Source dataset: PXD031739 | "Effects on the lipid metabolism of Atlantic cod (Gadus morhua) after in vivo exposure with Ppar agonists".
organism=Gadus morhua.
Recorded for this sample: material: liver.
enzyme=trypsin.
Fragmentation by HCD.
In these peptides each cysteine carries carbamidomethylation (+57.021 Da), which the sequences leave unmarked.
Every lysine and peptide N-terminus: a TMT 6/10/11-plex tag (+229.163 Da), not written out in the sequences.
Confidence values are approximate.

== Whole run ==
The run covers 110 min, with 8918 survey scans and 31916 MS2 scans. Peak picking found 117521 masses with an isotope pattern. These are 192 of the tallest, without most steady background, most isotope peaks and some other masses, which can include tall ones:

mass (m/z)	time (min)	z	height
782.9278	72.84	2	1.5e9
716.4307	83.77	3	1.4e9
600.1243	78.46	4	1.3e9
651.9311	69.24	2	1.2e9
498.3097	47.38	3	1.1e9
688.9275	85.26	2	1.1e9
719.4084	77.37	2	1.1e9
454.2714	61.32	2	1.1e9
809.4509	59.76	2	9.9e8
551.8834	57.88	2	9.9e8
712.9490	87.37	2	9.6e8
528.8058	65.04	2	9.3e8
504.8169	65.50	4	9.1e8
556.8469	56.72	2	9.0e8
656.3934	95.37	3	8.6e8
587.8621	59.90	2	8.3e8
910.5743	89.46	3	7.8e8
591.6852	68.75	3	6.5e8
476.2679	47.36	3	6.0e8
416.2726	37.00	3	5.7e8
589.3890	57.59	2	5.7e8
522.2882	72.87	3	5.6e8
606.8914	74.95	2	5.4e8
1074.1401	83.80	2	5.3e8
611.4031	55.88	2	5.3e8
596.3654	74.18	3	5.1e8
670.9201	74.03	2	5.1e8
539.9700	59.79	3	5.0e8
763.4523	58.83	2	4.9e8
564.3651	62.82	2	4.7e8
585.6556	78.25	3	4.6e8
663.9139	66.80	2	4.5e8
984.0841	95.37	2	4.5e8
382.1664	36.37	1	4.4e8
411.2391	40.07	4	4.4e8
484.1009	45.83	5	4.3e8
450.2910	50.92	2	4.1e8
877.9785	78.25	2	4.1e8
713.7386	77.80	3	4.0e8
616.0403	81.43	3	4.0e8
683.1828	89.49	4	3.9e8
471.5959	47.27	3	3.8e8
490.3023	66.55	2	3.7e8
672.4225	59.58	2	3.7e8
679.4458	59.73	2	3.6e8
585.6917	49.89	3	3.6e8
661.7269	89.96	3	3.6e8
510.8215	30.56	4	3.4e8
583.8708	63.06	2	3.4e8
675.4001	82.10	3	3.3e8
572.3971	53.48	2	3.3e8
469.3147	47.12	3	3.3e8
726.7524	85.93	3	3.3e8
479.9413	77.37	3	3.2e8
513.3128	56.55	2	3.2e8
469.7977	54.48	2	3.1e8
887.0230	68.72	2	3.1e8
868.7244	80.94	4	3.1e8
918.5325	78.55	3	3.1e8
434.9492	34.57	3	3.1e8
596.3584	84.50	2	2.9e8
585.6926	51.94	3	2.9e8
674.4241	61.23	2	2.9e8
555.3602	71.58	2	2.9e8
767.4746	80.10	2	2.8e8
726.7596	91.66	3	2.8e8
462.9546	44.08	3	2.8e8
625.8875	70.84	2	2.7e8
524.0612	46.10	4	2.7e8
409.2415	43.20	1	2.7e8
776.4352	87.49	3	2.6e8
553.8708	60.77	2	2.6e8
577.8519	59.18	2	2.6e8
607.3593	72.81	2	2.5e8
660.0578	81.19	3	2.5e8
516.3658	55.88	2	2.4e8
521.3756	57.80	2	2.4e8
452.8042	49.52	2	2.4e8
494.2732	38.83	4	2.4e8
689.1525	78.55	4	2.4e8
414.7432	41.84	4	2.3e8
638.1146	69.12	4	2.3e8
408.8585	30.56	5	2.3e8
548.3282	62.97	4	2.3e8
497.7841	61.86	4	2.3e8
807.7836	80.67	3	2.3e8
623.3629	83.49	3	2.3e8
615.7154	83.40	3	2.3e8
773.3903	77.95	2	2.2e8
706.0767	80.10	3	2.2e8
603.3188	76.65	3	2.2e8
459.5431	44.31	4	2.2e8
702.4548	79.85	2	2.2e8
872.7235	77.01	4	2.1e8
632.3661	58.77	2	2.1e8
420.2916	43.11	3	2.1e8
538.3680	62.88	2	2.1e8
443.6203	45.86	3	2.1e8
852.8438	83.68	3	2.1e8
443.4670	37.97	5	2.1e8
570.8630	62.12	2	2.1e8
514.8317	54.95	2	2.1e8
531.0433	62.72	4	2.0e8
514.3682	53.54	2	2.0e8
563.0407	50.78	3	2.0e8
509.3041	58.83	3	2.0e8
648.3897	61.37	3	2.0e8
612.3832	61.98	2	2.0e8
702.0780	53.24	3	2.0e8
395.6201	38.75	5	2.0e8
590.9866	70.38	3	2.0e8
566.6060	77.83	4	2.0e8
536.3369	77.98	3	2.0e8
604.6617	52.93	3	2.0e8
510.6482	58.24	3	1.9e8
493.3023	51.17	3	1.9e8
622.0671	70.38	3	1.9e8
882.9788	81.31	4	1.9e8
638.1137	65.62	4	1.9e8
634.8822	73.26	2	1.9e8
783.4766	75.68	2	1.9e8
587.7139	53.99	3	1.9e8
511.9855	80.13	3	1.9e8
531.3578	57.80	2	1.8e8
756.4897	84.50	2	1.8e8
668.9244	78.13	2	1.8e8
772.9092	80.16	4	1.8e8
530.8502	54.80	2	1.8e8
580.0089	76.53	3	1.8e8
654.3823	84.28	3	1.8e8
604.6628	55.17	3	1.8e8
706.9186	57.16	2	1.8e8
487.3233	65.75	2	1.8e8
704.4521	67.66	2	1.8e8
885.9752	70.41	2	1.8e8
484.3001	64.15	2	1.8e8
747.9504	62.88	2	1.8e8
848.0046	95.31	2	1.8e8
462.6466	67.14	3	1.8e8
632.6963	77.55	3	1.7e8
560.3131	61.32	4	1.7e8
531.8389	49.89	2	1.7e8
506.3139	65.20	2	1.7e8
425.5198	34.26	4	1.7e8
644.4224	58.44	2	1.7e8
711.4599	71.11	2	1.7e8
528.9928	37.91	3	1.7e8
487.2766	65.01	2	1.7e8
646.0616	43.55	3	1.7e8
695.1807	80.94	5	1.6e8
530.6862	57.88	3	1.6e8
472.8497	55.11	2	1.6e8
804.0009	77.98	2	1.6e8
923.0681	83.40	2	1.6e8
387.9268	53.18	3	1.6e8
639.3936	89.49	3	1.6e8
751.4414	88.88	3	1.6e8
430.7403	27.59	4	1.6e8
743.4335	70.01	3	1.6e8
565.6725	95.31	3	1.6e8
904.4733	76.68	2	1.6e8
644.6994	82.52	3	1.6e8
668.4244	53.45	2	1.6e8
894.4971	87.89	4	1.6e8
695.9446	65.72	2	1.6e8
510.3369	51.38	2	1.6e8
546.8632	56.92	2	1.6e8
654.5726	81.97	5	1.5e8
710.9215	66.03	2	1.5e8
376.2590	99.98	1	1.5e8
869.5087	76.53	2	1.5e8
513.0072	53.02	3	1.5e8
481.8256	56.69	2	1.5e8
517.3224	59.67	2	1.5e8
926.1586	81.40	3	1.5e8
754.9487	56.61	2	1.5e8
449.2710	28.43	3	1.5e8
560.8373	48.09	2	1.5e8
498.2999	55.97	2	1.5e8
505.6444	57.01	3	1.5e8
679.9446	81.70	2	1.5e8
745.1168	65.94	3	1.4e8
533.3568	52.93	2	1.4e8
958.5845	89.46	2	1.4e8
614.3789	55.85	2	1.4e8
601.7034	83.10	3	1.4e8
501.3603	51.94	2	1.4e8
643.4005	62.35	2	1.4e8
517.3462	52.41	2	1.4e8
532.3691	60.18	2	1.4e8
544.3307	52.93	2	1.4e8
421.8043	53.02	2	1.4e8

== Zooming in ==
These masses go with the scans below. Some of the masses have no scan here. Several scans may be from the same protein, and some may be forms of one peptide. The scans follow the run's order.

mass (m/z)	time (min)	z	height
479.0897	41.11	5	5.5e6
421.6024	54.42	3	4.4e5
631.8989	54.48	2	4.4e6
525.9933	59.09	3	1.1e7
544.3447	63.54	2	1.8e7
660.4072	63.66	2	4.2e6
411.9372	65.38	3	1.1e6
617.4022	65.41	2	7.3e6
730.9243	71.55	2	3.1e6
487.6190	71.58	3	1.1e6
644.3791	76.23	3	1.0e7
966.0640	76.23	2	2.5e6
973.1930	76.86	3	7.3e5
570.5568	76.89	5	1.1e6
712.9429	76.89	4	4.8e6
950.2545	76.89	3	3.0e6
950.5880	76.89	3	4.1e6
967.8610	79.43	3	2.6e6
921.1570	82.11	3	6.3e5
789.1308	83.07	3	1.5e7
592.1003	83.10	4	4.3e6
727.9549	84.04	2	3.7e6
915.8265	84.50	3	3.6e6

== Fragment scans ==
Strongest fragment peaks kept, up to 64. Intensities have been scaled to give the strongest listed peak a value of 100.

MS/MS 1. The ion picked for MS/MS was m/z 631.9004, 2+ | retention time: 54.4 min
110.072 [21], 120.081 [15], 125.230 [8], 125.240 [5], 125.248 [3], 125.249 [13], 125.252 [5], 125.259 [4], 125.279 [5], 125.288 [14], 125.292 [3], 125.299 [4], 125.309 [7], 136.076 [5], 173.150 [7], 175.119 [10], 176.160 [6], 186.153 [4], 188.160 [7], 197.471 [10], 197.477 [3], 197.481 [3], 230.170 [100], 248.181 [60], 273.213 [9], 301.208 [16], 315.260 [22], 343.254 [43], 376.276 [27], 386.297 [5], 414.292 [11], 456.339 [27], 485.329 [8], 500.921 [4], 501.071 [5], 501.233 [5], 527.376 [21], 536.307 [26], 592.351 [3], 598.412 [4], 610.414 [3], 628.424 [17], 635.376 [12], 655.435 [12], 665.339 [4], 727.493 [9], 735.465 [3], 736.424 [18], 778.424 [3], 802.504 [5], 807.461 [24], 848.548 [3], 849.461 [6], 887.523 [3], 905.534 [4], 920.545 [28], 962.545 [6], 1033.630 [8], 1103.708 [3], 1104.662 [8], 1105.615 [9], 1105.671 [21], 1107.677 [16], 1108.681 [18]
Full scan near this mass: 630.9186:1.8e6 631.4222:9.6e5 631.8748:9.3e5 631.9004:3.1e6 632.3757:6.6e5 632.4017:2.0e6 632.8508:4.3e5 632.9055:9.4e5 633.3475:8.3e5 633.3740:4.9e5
Identified fragments:
376.276,y1 +K
536.307,y2 +C
635.376,y3 +V
736.424,y4 +T
807.461,y5 +A
920.545,y6 +L
343.254,b1 +L
456.339,b2 +L
527.376,b3 +A
628.424,b4 +T
727.493,b5 +V
887.523,b6 +C
610.414,b4-H2O
315.260,a1
230.170,intact tag
Best candidate: LLATVCK
ID confidence: 0.99
Close rivals: none in contention

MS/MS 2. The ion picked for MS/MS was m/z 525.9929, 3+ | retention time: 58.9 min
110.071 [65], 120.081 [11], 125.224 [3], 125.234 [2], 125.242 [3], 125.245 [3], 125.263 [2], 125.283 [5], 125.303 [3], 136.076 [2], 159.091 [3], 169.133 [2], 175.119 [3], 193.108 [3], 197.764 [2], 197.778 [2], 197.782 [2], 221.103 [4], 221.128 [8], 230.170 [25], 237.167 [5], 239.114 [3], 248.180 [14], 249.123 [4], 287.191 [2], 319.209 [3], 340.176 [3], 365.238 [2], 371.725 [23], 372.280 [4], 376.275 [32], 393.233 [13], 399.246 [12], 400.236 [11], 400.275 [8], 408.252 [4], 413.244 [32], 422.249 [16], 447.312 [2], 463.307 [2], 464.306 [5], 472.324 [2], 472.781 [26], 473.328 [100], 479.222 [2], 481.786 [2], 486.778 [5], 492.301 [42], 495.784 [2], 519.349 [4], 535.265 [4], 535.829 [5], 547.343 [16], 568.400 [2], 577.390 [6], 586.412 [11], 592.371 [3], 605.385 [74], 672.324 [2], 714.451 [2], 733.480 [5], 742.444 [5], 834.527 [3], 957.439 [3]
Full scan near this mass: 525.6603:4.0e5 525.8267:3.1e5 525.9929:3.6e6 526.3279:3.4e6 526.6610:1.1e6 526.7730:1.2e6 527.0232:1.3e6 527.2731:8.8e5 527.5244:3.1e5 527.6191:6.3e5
Identified fragments:
376.275,y1 +K
473.328,y2 +P
237.167,y2^2
586.412,y3 +L
733.480,y4 +F
834.527,y5 +T
592.371,y8^2 +VIH
393.233,b1 +Y
492.301,b2 +V
605.385,b3 +I
742.444,b4 +H
371.725,b4^2
422.249,b5^2 +T
495.784,b6^2 +F
568.400,y3-H2O
413.244,b5-H2O^2
486.778,b6-H2O^2
365.238,a1
464.306,a2
577.390,a3
714.451,a4
221.103,int(HT-H2O)
221.128,int(TF-CO)
239.114,int(HT)
249.123,int(TF)
110.071,imm(H)
120.081,imm(F)
136.076,imm(Y)
230.170,intact tag
Best candidate: YVIHTFLPK
ID confidence: 0.99
Close rivals: none in contention

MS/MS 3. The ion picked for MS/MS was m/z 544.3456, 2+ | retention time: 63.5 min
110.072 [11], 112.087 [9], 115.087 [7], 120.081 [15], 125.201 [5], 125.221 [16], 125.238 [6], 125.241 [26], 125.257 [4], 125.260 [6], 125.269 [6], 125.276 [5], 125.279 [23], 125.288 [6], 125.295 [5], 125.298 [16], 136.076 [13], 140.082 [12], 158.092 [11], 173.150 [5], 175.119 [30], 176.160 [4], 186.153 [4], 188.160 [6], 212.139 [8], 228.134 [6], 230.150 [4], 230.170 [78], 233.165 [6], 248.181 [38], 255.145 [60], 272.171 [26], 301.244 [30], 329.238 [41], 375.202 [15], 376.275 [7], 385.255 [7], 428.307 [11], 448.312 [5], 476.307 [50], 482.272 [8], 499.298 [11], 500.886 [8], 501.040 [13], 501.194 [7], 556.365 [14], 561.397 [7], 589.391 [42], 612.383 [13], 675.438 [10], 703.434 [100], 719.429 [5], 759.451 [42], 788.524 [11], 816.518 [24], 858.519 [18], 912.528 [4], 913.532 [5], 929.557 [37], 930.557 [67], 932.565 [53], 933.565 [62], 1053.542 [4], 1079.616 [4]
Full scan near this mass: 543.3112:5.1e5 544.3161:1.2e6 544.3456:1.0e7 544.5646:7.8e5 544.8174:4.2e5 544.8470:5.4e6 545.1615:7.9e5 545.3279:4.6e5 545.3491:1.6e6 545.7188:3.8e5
Identified fragments:
175.119,y1 +R
272.171,y2 +P
385.255,y3 +L
499.298,y4 +N
612.383,y5 +I
759.451,y6 +F
329.238,b1 +V
476.307,b2 +F
589.391,b3 +I
703.434,b4 +N
816.518,b5 +L
158.092,y1-NH3
255.145,y2-NH3
482.272,y4-NH3
301.244,a1
448.312,a2
561.397,a3
675.438,a4
788.524,a5
228.134,int(IN)
375.202,int(FIN)
112.087,imm(R-NH3)
120.081,imm(F)
230.170,intact tag
Best candidate: VFINLPR
ID confidence: 0.95
Close rivals: VFLNIPR (0.05)
I/L variants: identical fragment masses.

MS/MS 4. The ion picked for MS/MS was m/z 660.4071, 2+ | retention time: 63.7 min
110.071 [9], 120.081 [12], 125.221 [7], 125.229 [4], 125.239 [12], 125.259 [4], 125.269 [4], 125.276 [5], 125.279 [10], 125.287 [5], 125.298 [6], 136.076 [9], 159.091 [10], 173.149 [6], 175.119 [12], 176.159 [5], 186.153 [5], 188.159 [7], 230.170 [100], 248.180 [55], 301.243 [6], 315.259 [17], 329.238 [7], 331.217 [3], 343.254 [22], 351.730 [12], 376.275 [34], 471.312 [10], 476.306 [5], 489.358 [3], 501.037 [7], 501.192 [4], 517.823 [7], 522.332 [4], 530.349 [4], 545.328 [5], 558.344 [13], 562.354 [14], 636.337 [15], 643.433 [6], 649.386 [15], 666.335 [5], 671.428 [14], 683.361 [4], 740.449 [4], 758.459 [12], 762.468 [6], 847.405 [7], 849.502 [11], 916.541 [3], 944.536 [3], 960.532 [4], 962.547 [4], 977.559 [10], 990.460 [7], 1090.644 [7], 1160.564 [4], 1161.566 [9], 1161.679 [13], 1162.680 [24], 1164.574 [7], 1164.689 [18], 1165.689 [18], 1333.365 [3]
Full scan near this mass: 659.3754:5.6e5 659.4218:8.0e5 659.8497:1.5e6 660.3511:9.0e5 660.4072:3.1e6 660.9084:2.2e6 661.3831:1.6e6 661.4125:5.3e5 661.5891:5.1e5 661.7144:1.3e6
Identified fragments:
376.275,y1 +K
562.354,y2 +W
649.386,y3 +S
762.468,y4 +L
849.502,y5 +S
977.559,y6 +Q
343.254,b1 +L
471.312,b2 +Q
558.344,b3 +S
671.428,b4 +L
758.459,b5 +S
944.536,b6 +W
545.328,y2-NH3
960.532,y6-NH3
740.449,b5-H2O
315.259,a1
530.349,a3
643.433,a4
916.541,a6
159.091,imm(W)
230.170,intact tag
Best candidate: LQSLSWK
ID confidence: 0.99
Close rivals: none in contention

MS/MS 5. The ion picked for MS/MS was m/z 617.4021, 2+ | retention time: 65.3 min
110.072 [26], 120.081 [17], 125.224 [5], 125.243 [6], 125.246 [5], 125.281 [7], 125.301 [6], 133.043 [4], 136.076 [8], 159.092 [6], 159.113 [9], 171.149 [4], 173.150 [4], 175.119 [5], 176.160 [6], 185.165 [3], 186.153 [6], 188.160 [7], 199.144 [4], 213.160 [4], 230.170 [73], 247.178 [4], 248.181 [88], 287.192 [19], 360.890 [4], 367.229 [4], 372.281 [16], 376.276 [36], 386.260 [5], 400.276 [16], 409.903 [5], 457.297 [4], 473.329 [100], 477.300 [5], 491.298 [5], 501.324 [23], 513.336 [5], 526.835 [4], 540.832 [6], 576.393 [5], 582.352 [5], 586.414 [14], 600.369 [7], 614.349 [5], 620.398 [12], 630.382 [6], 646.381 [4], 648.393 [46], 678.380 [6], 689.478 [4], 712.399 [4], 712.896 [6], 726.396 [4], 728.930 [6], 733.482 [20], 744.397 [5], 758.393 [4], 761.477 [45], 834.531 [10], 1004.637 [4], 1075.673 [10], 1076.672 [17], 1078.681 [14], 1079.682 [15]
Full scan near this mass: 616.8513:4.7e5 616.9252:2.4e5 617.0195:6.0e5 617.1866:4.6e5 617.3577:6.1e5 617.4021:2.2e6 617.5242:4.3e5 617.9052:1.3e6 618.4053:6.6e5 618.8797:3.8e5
Identified fragments:
376.276,y1 +K
473.329,y2 +P
586.414,y3 +L
733.482,y4 +F
834.531,y5 +T
287.192,b1 +G
400.276,b2 +L
501.324,b3 +T
648.393,b4 +F
761.477,b5 +L
630.382,b4-H2O
372.281,a2
620.398,a4
120.081,imm(F)
230.170,intact tag
Best candidate: GLTFLPK
ID confidence: 0.99
Close rivals: none in contention

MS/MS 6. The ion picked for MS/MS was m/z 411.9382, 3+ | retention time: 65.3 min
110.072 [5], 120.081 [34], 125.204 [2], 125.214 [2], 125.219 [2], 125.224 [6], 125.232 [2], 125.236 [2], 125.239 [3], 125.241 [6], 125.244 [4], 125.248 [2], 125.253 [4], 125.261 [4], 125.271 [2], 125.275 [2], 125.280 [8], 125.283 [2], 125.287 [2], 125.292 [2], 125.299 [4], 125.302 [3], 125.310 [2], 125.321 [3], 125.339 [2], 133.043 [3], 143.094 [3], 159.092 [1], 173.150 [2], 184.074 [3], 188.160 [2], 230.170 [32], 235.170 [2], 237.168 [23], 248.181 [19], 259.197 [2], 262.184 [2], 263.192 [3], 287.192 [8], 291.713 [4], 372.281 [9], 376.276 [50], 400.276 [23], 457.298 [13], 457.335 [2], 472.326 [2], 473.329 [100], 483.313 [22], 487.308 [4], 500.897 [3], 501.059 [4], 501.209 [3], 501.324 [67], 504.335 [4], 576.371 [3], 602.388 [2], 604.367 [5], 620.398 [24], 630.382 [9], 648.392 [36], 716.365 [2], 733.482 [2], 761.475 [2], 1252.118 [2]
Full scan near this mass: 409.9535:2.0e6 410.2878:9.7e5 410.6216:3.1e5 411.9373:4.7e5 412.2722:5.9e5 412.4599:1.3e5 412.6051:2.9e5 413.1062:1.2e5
The same neutral mass as scan 5, in a different charge state and at about the same time. Shared peaks include that scan's b1, b2, b3, b4, b5, y1, y2 and y4.
Identified fragments:
376.276,y1 +K
473.329,y2 +P
237.168,y2^2
733.482,y4 +FL
287.192,b1 +G
400.276,b2 +L
501.324,b3 +T
648.392,b4 +F
761.475,b5 +L
483.313,b3-H2O
630.382,b4-H2O
259.197,a1
372.281,a2
620.398,a4
120.081,imm(F)
230.170,intact tag
Best candidate: GLTFLPK
ID confidence: 0.98
Close rivals: none in contention

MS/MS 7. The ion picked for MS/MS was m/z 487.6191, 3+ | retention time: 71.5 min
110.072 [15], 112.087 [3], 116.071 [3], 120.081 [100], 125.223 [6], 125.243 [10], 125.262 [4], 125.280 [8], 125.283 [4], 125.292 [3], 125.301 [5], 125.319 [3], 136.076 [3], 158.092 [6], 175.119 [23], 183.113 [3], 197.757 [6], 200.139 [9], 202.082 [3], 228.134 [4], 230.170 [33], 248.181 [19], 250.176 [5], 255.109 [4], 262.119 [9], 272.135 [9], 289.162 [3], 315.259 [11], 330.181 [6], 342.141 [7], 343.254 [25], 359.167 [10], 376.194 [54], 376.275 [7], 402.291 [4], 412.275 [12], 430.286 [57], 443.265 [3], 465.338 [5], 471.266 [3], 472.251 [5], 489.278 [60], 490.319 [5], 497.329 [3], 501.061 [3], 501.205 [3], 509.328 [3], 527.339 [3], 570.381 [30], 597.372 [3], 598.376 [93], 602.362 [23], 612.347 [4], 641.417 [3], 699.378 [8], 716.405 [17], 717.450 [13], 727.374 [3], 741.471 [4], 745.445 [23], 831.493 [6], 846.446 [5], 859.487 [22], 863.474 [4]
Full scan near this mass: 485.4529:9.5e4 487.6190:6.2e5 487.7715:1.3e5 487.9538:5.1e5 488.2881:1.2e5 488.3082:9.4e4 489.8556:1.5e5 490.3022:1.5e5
Identified fragments:
175.119,y1 +R
289.162,y2 +N
376.194,y3 +S
489.278,y4 +L
602.362,y5 +L
716.405,y6 +N
863.474,y7 +F
343.254,b1 +I
430.286,b2 +S
527.339,b3 +P
598.376,b4 +A
745.445,b5 +F
859.487,b6 +N
158.092,y1-NH3
272.135,y2-NH3
359.167,y3-NH3
471.266,y4-H2O
472.251,y4-NH3
699.378,y6-NH3
846.446,y7-NH3
412.275,b2-H2O
509.328,b3-H2O
315.259,a1
402.291,a2
570.381,a4
717.450,a5
831.493,a6
200.139,int(NL-CO)
202.082,int(SN)
228.134,int(NL)
262.119,int(FN)
112.087,imm(R-NH3)
120.081,imm(F)
230.170,intact tag
Best candidate: ISPAFNLLSNR
ID confidence: 0.99
Close rivals: none in contention

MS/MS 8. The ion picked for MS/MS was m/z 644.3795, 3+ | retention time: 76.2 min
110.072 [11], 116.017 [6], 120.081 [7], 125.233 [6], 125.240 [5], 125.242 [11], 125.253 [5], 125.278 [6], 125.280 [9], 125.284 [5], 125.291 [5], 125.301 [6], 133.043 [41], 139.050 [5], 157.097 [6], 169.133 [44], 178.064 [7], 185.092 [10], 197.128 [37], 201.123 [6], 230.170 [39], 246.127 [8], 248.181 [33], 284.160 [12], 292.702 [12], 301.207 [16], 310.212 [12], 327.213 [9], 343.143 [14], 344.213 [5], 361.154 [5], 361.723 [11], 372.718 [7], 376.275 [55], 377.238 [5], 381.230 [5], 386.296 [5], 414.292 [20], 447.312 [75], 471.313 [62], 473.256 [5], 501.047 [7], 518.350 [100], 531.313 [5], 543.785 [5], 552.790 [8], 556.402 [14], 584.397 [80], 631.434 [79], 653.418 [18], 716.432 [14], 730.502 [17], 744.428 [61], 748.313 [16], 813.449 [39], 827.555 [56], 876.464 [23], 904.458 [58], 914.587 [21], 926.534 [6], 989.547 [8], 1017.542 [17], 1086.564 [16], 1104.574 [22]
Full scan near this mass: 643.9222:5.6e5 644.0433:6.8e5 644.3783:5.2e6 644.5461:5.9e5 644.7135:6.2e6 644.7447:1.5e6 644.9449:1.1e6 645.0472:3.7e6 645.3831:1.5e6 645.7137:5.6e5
Identified fragments:
376.275,y1 +K
447.312,y2 +A
518.350,y3 +A
631.434,y4 +L
730.502,y5 +V
827.555,y6 +P
914.587,y7 +S
301.207,b1 +A
414.292,b2 +I
471.313,b3 +G
584.397,b4 +L
744.428,b5 +C
904.458,b6 +C
1017.542,b7 +I
1104.574,b8 +S
1086.564,b8-H2O
386.296,a2
556.402,a4
716.432,a5
876.464,a6
989.547,a7
157.097,int(SP-CO)
169.133,int(PV-CO)
185.092,int(SP)
197.128,int(PV)
201.123,int(IS)
284.160,int(SPV)
310.212,int(PVL)
343.143,int(CIS-H2O)
361.154,int(CIS)
133.043,imm(C(cam))
230.170,intact tag
Best candidate: AIGLCCISPVLAAK
ID confidence: 0.99
Close rivals: none in contention

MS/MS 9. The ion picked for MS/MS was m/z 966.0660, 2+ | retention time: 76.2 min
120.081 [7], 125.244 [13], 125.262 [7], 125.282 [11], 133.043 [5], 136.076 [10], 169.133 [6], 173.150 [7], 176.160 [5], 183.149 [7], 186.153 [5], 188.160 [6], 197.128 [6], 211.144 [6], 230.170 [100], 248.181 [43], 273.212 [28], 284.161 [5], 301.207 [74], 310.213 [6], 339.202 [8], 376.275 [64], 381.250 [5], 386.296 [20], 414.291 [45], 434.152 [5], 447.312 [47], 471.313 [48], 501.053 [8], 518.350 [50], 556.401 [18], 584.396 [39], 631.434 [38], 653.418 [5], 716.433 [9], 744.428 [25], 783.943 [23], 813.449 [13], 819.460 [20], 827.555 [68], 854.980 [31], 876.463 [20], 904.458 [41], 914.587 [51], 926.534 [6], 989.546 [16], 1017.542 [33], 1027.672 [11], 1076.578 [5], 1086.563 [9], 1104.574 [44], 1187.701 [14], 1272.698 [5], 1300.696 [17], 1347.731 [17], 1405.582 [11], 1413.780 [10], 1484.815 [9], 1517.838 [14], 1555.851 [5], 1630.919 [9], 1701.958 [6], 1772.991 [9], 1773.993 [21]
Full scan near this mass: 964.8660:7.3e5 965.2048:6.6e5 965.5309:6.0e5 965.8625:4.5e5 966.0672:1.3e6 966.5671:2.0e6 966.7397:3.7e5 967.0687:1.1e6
The same neutral mass as scan 8, in a different charge state and at about the same time. Recurring here: that scan's b7, b8, y1, y2, y3, y4, y6 and y7.
Identified fragments:
376.275,y1 +K
447.312,y2 +A
518.350,y3 +A
631.434,y4 +L
827.555,y6 +PV
914.587,y7 +S
1027.672,y8 +I
1187.701,y9 +C
1347.731,y10 +C
1517.838,y12 +GL
1630.919,y13 +I
301.207,b1 +A
414.291,b2 +I
471.313,b3 +G
584.396,b4 +L
744.428,b5 +C
904.458,b6 +C
1017.542,b7 +I
1104.574,b8 +S
1300.696,b10 +PV
1413.780,b11 +L
1484.815,b12 +A
1555.851,b13 +A
1086.563,b8-H2O
273.212,a1
386.296,a2
556.401,a4
716.433,a5
876.463,a6
989.546,a7
1076.578,a8
1272.698,a10
169.133,int(PV-CO)
197.128,int(PV)
284.161,int(SPV)
310.213,int(PVL)
381.250,int(PVLA)
434.152,int(LCC)
133.043,imm(C(cam))
230.170,intact tag
Best candidate: AIGLCCISPVLAAK
ID confidence: 0.99
Close rivals: none in contention

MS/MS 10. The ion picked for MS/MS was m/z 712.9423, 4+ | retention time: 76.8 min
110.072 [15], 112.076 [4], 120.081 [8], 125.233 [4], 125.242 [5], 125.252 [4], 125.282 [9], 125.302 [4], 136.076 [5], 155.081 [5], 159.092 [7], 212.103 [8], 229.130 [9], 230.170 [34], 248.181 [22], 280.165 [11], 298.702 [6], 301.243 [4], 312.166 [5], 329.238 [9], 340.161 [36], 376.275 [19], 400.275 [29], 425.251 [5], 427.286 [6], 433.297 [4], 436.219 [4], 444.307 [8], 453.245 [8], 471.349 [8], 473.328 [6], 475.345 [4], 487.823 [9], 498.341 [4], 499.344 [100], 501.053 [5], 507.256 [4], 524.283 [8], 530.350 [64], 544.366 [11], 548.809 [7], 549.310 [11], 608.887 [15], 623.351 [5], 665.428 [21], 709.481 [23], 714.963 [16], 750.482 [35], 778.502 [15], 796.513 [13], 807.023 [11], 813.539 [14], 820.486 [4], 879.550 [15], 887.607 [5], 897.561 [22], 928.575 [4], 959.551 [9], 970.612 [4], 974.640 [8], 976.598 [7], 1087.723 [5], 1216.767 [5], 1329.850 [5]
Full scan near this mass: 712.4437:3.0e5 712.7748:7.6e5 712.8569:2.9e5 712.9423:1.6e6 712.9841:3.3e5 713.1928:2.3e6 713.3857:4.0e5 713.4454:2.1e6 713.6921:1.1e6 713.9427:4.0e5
Identified fragments:
376.275,y1 +K
433.297,y2 +G
530.350,y3 +P
887.607,y4 +K
444.307,y4^2
974.640,y5 +S
487.823,y5^2
1087.723,y6 +L
544.366,y6^2
1216.767,y7 +E
608.887,y7^2
1329.850,y8 +L
665.428,y8^2
714.963,y9^2 +V
750.482,y10^2 +A
807.023,y11^2 +I
976.598,y15^2
329.238,b1 +V
400.275,b2 +A
499.344,b3 +V
709.481,b5 +PL
796.513,b6 +S
897.561,b7 +T
778.502,b6-H2O
879.550,b7-H2O
301.243,a1
471.349,a3
155.081,int(PG)
212.103,int(PGG)
340.161,int(PGGQ)
453.245,int(PGGQI)
524.283,int(PGGQIA)
230.170,intact tag
Best candidate: VAVPLSTPGGQIAVLELSKPGK
ID confidence: 0.99
Close rivals: none in contention

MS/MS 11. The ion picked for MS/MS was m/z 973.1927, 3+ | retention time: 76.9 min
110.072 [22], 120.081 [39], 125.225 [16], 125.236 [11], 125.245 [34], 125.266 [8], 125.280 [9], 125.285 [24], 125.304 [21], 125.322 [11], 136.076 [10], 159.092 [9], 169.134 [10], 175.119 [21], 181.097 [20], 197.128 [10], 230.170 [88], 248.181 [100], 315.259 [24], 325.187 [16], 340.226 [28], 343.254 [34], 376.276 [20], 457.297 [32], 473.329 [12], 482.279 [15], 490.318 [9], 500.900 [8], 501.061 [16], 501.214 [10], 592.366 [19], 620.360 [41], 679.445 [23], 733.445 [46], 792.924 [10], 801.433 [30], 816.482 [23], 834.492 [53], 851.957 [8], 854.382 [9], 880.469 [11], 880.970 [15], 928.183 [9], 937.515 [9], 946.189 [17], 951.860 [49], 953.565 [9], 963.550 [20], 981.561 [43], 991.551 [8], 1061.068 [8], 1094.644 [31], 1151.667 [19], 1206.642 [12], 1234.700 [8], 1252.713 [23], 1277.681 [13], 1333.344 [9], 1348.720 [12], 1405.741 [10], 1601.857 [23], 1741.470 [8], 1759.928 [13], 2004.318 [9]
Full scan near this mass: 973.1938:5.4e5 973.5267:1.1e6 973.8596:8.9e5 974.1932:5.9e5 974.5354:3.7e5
Identified fragments:
175.119,y1 +R
679.445,y3 +FK
340.226,y3^2
343.254,b1 +I
457.297,b2 +N
620.360,b3 +Y
733.445,b4 +L
834.492,b5 +T
981.561,b6 +F
1094.644,b7 +I
1151.667,b8 +G
1252.713,b9 +T
991.551,y6-CH4SO
1206.642,y8-CH4SO
1277.681,y9-CH4SO
1405.741,y10-CH4SO
1601.857,y12-CH4SO
1759.928,y14-CH4SO
816.482,b5-H2O
963.550,b6-H2O
1234.700,b9-H2O
315.259,a1
592.366,a3
953.565,a6
951.860,prec-CH4SO^3
169.134,int(PV-CO)
197.128,int(PV)
325.187,int(PVQ)
120.081,imm(F)
136.076,imm(Y)
230.170,intact tag
Best candidate: INYLTFIGTPVQATNM[Oxidation]NDFKR
ID confidence: 0.99
Close rivals: none in contention

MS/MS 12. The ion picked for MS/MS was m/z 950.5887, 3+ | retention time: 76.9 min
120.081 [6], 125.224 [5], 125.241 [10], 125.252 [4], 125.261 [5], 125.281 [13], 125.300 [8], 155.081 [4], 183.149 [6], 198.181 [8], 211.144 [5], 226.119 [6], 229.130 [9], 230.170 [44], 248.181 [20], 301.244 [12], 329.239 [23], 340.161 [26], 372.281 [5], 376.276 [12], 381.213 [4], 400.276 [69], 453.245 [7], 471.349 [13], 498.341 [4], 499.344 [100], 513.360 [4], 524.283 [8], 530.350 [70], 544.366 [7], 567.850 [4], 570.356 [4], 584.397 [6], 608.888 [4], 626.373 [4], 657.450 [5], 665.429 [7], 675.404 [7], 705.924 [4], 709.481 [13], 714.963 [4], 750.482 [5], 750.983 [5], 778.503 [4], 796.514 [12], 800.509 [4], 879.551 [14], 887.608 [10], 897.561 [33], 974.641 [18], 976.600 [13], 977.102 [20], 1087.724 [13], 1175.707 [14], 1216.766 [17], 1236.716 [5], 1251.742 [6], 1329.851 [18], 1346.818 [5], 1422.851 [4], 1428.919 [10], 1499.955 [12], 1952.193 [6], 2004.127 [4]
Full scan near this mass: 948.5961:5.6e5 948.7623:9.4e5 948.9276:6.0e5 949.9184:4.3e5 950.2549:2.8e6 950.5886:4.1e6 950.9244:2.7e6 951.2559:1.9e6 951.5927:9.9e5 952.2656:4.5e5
Identified fragments:
376.276,y1 +K
530.350,y3 +PG
887.608,y4 +K
974.641,y5 +S
1087.724,y6 +L
544.366,y6^2
1216.766,y7 +E
608.888,y7^2
1329.851,y8 +L
665.429,y8^2
1428.919,y9 +V
714.963,y9^2
1499.955,y10 +A
750.482,y10^2
1952.193,y15
976.600,y15^2
1175.707,y19^2
329.239,b1 +V
400.276,b2 +A
499.344,b3 +V
709.481,b5 +PL
796.514,b6 +S
897.561,b7 +T
1236.716,b11
778.503,b6-H2O
879.551,b7-H2O
301.244,a1
372.281,a2
471.349,a3
155.081,int(PG)
183.149,int(PL-CO)
211.144,int(PL)
340.161,int(PGGQ)
453.245,int(PGGQI)
524.283,int(PGGQIA)
230.170,intact tag
750.983,y10^2 M+1
977.102,y15^2 M+1
Best candidate: VAVPLSTPGGQIAVLELSKPGK selected as M+1
ID confidence: 0.99
Close rivals: none in contention

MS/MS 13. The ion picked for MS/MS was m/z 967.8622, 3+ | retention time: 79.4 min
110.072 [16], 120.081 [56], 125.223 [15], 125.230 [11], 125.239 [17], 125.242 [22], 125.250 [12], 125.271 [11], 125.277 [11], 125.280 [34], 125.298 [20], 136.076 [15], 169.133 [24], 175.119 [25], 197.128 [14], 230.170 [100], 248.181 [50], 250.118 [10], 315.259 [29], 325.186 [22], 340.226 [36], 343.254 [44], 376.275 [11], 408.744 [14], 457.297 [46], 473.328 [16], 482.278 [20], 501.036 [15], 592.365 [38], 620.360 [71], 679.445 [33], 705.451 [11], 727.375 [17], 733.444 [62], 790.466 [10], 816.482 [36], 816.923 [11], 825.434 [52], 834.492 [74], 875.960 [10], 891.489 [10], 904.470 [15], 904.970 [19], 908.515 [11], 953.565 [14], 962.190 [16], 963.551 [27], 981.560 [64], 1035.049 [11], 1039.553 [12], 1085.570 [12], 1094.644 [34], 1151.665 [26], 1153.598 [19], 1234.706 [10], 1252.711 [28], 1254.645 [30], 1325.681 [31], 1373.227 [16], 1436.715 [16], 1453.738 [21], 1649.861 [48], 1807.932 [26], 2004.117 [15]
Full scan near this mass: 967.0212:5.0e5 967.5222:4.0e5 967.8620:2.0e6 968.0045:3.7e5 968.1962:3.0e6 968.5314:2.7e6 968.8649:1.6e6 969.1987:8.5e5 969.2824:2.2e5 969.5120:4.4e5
Relative to scan 11, the neutral mass is about 15.99 Da lighter. The peaks in common include that scan's b5, b6, b7, b8, b9, y1, y3 and y3^2.
Identified fragments:
175.119,y1 +R
679.445,y3 +FK
340.226,y3^2
908.515,y5 +ND
1039.553,y6 +M
1153.598,y7 +N
1254.645,y8 +T
1325.681,y9 +A
1453.738,y10 +Q
727.375,y10^2
1649.861,y12 +PV
825.434,y12^2
875.960,y13^2 +T
1807.932,y14 +G
904.470,y14^2
343.254,b1 +I
457.297,b2 +N
620.360,b3 +Y
733.444,b4 +L
834.492,b5 +T
981.560,b6 +F
1094.644,b7 +I
1151.665,b8 +G
1252.711,b9 +T
891.489,y5-NH3
1436.715,y10-NH3
816.923,y12-NH3^2
816.482,b5-H2O
963.551,b6-H2O
1234.706,b9-H2O
315.259,a1
592.365,a3
705.451,a4
953.565,a6
962.190,prec-NH3^3
169.133,int(PV-CO)
197.128,int(PV)
325.186,int(PVQ)
120.081,imm(F)
136.076,imm(Y)
230.170,intact tag
904.970,y14^2 M+1
Best candidate: INYLTFIGTPVQATNMNDFKR
ID confidence: 0.99
Close rivals: none in contention

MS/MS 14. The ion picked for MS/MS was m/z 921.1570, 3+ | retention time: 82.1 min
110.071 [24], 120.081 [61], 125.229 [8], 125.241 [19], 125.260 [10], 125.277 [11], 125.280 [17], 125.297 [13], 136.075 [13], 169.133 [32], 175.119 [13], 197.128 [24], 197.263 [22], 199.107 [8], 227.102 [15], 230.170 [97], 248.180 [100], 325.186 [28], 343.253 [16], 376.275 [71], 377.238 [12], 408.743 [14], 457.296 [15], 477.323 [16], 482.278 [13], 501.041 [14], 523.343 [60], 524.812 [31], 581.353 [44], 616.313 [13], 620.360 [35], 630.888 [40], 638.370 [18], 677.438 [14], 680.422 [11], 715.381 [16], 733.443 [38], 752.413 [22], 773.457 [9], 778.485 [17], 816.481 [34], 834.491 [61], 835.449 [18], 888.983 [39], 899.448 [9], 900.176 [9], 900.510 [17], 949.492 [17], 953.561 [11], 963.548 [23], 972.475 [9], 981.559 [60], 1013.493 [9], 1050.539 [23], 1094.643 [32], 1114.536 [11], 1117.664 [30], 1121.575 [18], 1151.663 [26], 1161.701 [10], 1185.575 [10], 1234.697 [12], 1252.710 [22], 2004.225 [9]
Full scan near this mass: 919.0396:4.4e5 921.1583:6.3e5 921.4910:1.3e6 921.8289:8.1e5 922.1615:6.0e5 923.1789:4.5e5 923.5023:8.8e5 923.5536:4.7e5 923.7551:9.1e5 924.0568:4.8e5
Against scan 11, the neutral mass is about 156.11 Da lighter. The peaks in common include that scan's b2, b3, b4, b5, b6, b7, b8 and b9. Moved by the same mass: scan 11's y3 to 523.343 (y2 here).
Identified fragments:
376.275,y1 +K
523.343,y2 +F
638.370,y3 +D
752.413,y4 +N
899.448,y5 +M[Oxidation]
1013.493,y6 +N
1114.536,y7 +T
1185.575,y8 +A
343.253,b1 +I
457.296,b2 +N
620.360,b3 +Y
733.443,b4 +L
834.491,b5 +T
981.559,b6 +F
1094.643,b7 +I
1151.663,b8 +G
1252.710,b9 +T
835.449,y5-CH4SO
949.492,y6-CH4SO
1050.539,y7-CH4SO
1121.575,y8-CH4SO
816.481,b5-H2O
963.548,b6-H2O
1234.697,b9-H2O
953.561,a6
169.133,int(PV-CO)
197.128,int(PV)
199.107,int(TP)
325.186,int(PVQ)
120.081,imm(F)
136.075,imm(Y)
230.170,intact tag
Best candidate: INYLTFIGTPVQATNM[Oxidation]NDFK
ID confidence: 0.99
Close rivals: none in contention

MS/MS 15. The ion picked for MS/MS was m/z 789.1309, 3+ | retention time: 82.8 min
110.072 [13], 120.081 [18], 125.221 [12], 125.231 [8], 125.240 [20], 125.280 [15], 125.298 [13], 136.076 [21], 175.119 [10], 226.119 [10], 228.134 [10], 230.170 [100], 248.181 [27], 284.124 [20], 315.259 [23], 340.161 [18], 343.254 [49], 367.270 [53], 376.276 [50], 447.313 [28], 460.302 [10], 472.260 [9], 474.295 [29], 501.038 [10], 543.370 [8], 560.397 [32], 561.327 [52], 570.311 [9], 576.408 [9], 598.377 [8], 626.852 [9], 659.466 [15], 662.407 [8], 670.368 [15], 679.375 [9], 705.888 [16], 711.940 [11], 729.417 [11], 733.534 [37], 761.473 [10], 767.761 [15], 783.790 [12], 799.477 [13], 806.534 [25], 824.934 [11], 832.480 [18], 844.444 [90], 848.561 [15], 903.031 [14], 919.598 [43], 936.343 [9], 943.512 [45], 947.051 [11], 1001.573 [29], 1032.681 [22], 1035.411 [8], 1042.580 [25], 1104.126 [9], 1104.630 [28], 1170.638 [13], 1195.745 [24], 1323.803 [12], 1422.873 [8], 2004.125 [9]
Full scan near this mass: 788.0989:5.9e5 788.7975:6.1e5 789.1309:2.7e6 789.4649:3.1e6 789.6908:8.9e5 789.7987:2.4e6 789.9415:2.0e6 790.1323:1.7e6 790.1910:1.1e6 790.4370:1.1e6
Identified fragments:
376.276,y1 +K
733.534,y2 +K
367.270,y2^2
848.561,y3 +D
919.598,y4 +A
460.302,y4^2
1032.681,y5 +I
1195.745,y6 +Y
598.377,y6^2
1323.803,y7 +Q
662.407,y7^2
1422.873,y8 +V
711.940,y8^2
761.473,y9^2 +V
903.031,y12^2 +PAD
343.254,b1 +L
474.295,b2 +M
561.327,b3 +S
729.417,b5 +PA
844.444,b6 +D
943.512,b7 +V
1042.580,b8 +V
1170.638,b9 +Q
315.259,a1
228.134,int(VQ)
284.124,int(PAD)
136.076,imm(Y)
230.170,intact tag
Best candidate: LMSPADVVQYIADKK
ID confidence: 0.99
Close rivals: none in contention

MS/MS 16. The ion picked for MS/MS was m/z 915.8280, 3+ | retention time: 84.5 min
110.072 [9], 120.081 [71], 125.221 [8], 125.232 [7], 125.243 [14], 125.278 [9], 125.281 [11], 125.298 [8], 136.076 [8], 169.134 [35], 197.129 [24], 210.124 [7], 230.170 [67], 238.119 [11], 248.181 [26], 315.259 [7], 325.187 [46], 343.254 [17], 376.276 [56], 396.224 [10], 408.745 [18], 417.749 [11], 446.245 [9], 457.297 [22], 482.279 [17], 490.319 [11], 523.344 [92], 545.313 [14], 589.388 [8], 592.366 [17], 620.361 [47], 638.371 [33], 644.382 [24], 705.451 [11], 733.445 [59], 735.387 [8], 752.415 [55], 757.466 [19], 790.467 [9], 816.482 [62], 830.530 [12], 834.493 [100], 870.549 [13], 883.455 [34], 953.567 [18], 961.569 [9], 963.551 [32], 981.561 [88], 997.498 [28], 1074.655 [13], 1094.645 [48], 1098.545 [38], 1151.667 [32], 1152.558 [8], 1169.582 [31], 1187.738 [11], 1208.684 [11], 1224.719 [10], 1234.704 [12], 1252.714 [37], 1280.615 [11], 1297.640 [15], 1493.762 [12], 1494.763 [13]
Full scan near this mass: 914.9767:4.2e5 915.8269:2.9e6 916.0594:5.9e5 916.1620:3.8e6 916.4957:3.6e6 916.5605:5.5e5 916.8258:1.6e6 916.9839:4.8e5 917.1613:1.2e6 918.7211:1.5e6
Compared with scan 14, the neutral mass is about 15.99 Da lighter. The peaks in common include scan 14's b6, b7, b8, b9, y1, y2, y3 and y4. Shifted by that mass: that scan's y5 to 883.455, y6 to 997.498, y7 to 1098.545, y8 to 1169.582.
Identified fragments:
376.276,y1 +K
523.344,y2 +F
638.371,y3 +D
752.415,y4 +N
883.455,y5 +M
997.498,y6 +N
1098.545,y7 +T
1169.582,y8 +A
1297.640,y9 +Q
1493.762,y11 +PV
343.254,b1 +I
457.297,b2 +N
620.361,b3 +Y
733.445,b4 +L
834.493,b5 +T
981.561,b6 +F
1094.645,b7 +I
1151.667,b8 +G
1252.714,b9 +T
735.387,y4-NH3
1152.558,y8-NH3
1280.615,y9-NH3
816.482,b5-H2O
963.551,b6-H2O
1234.704,b9-H2O
315.259,a1
592.366,a3
705.451,a4
953.567,a6
1224.719,a9
169.134,int(PV-CO)
197.129,int(PV)
325.187,int(PVQ)
396.224,int(PVQA)
120.081,imm(F)
136.076,imm(Y)
230.170,intact tag
1494.763,y11 M+1
Best candidate: INYLTFIGTPVQATNMNDFK
ID confidence: 0.99
Close rivals: none in contention

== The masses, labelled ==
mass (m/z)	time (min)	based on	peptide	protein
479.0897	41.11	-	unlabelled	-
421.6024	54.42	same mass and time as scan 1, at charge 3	LLATVCK	CORO7
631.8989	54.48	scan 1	LLATVCK	CORO7
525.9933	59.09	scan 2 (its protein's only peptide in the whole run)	YVIHTFLPK	ATP-dependent DNA helicase (A0A8C4ZDB0) (rests on one peptide)
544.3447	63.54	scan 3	VFINLPR	TXNL1
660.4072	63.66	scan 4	LQSLSWK	CORO7
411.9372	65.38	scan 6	GLTFLPK	CORO7
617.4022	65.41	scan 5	GLTFLPK	CORO7
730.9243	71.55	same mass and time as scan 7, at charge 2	ISPAFNLLSNR	TXNL1
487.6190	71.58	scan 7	ISPAFNLLSNR	TXNL1
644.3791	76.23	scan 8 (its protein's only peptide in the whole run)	AIGLCCISPVLAAK	Zgc:162944 (A0A8C4ZHX1) (rests on one peptide)
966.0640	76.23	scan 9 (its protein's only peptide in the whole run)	AIGLCCISPVLAAK	Zgc:162944 (A0A8C4ZHX1) (rests on one peptide)
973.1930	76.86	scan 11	INYLTFIGTPVQATNM[Oxidation]NDFKR	TXNL1
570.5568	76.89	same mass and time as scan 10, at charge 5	VAVPLSTPGGQIAVLELSKPGK	CORO7
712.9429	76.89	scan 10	VAVPLSTPGGQIAVLELSKPGK	CORO7
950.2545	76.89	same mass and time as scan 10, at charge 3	VAVPLSTPGGQIAVLELSKPGK	CORO7
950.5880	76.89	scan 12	VAVPLSTPGGQIAVLELSKPGK selected as M+1	CORO7
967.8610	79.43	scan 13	INYLTFIGTPVQATNMNDFKR	TXNL1
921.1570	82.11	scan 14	INYLTFIGTPVQATNM[Oxidation]NDFK	TXNL1
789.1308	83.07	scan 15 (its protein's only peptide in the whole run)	LMSPADVVQYIADKK	ndufab1 (rests on one peptide)
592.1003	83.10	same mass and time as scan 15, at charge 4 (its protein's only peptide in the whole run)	LMSPADVVQYIADKK	ndufab1 (rests on one peptide)
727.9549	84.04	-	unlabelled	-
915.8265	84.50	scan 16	INYLTFIGTPVQATNMNDFK	TXNL1

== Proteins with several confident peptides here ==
- Scans 1, 4, 5, 6, 10 and 12: 4 peptides of Coronin (CORO7, A0A8C5F8H4). These scans cover residues 174-180, 518-539, 658-664 and 788-794 of its 933 residues.
- Scans 3, 7, 11, 13, 14 and 16: 4 peptides of Thioredoxin like 1 (TXNL1, A0A8C5B6Y1). These scans cover residues 40-50, 196-202 and 260-280 of its 289 residues.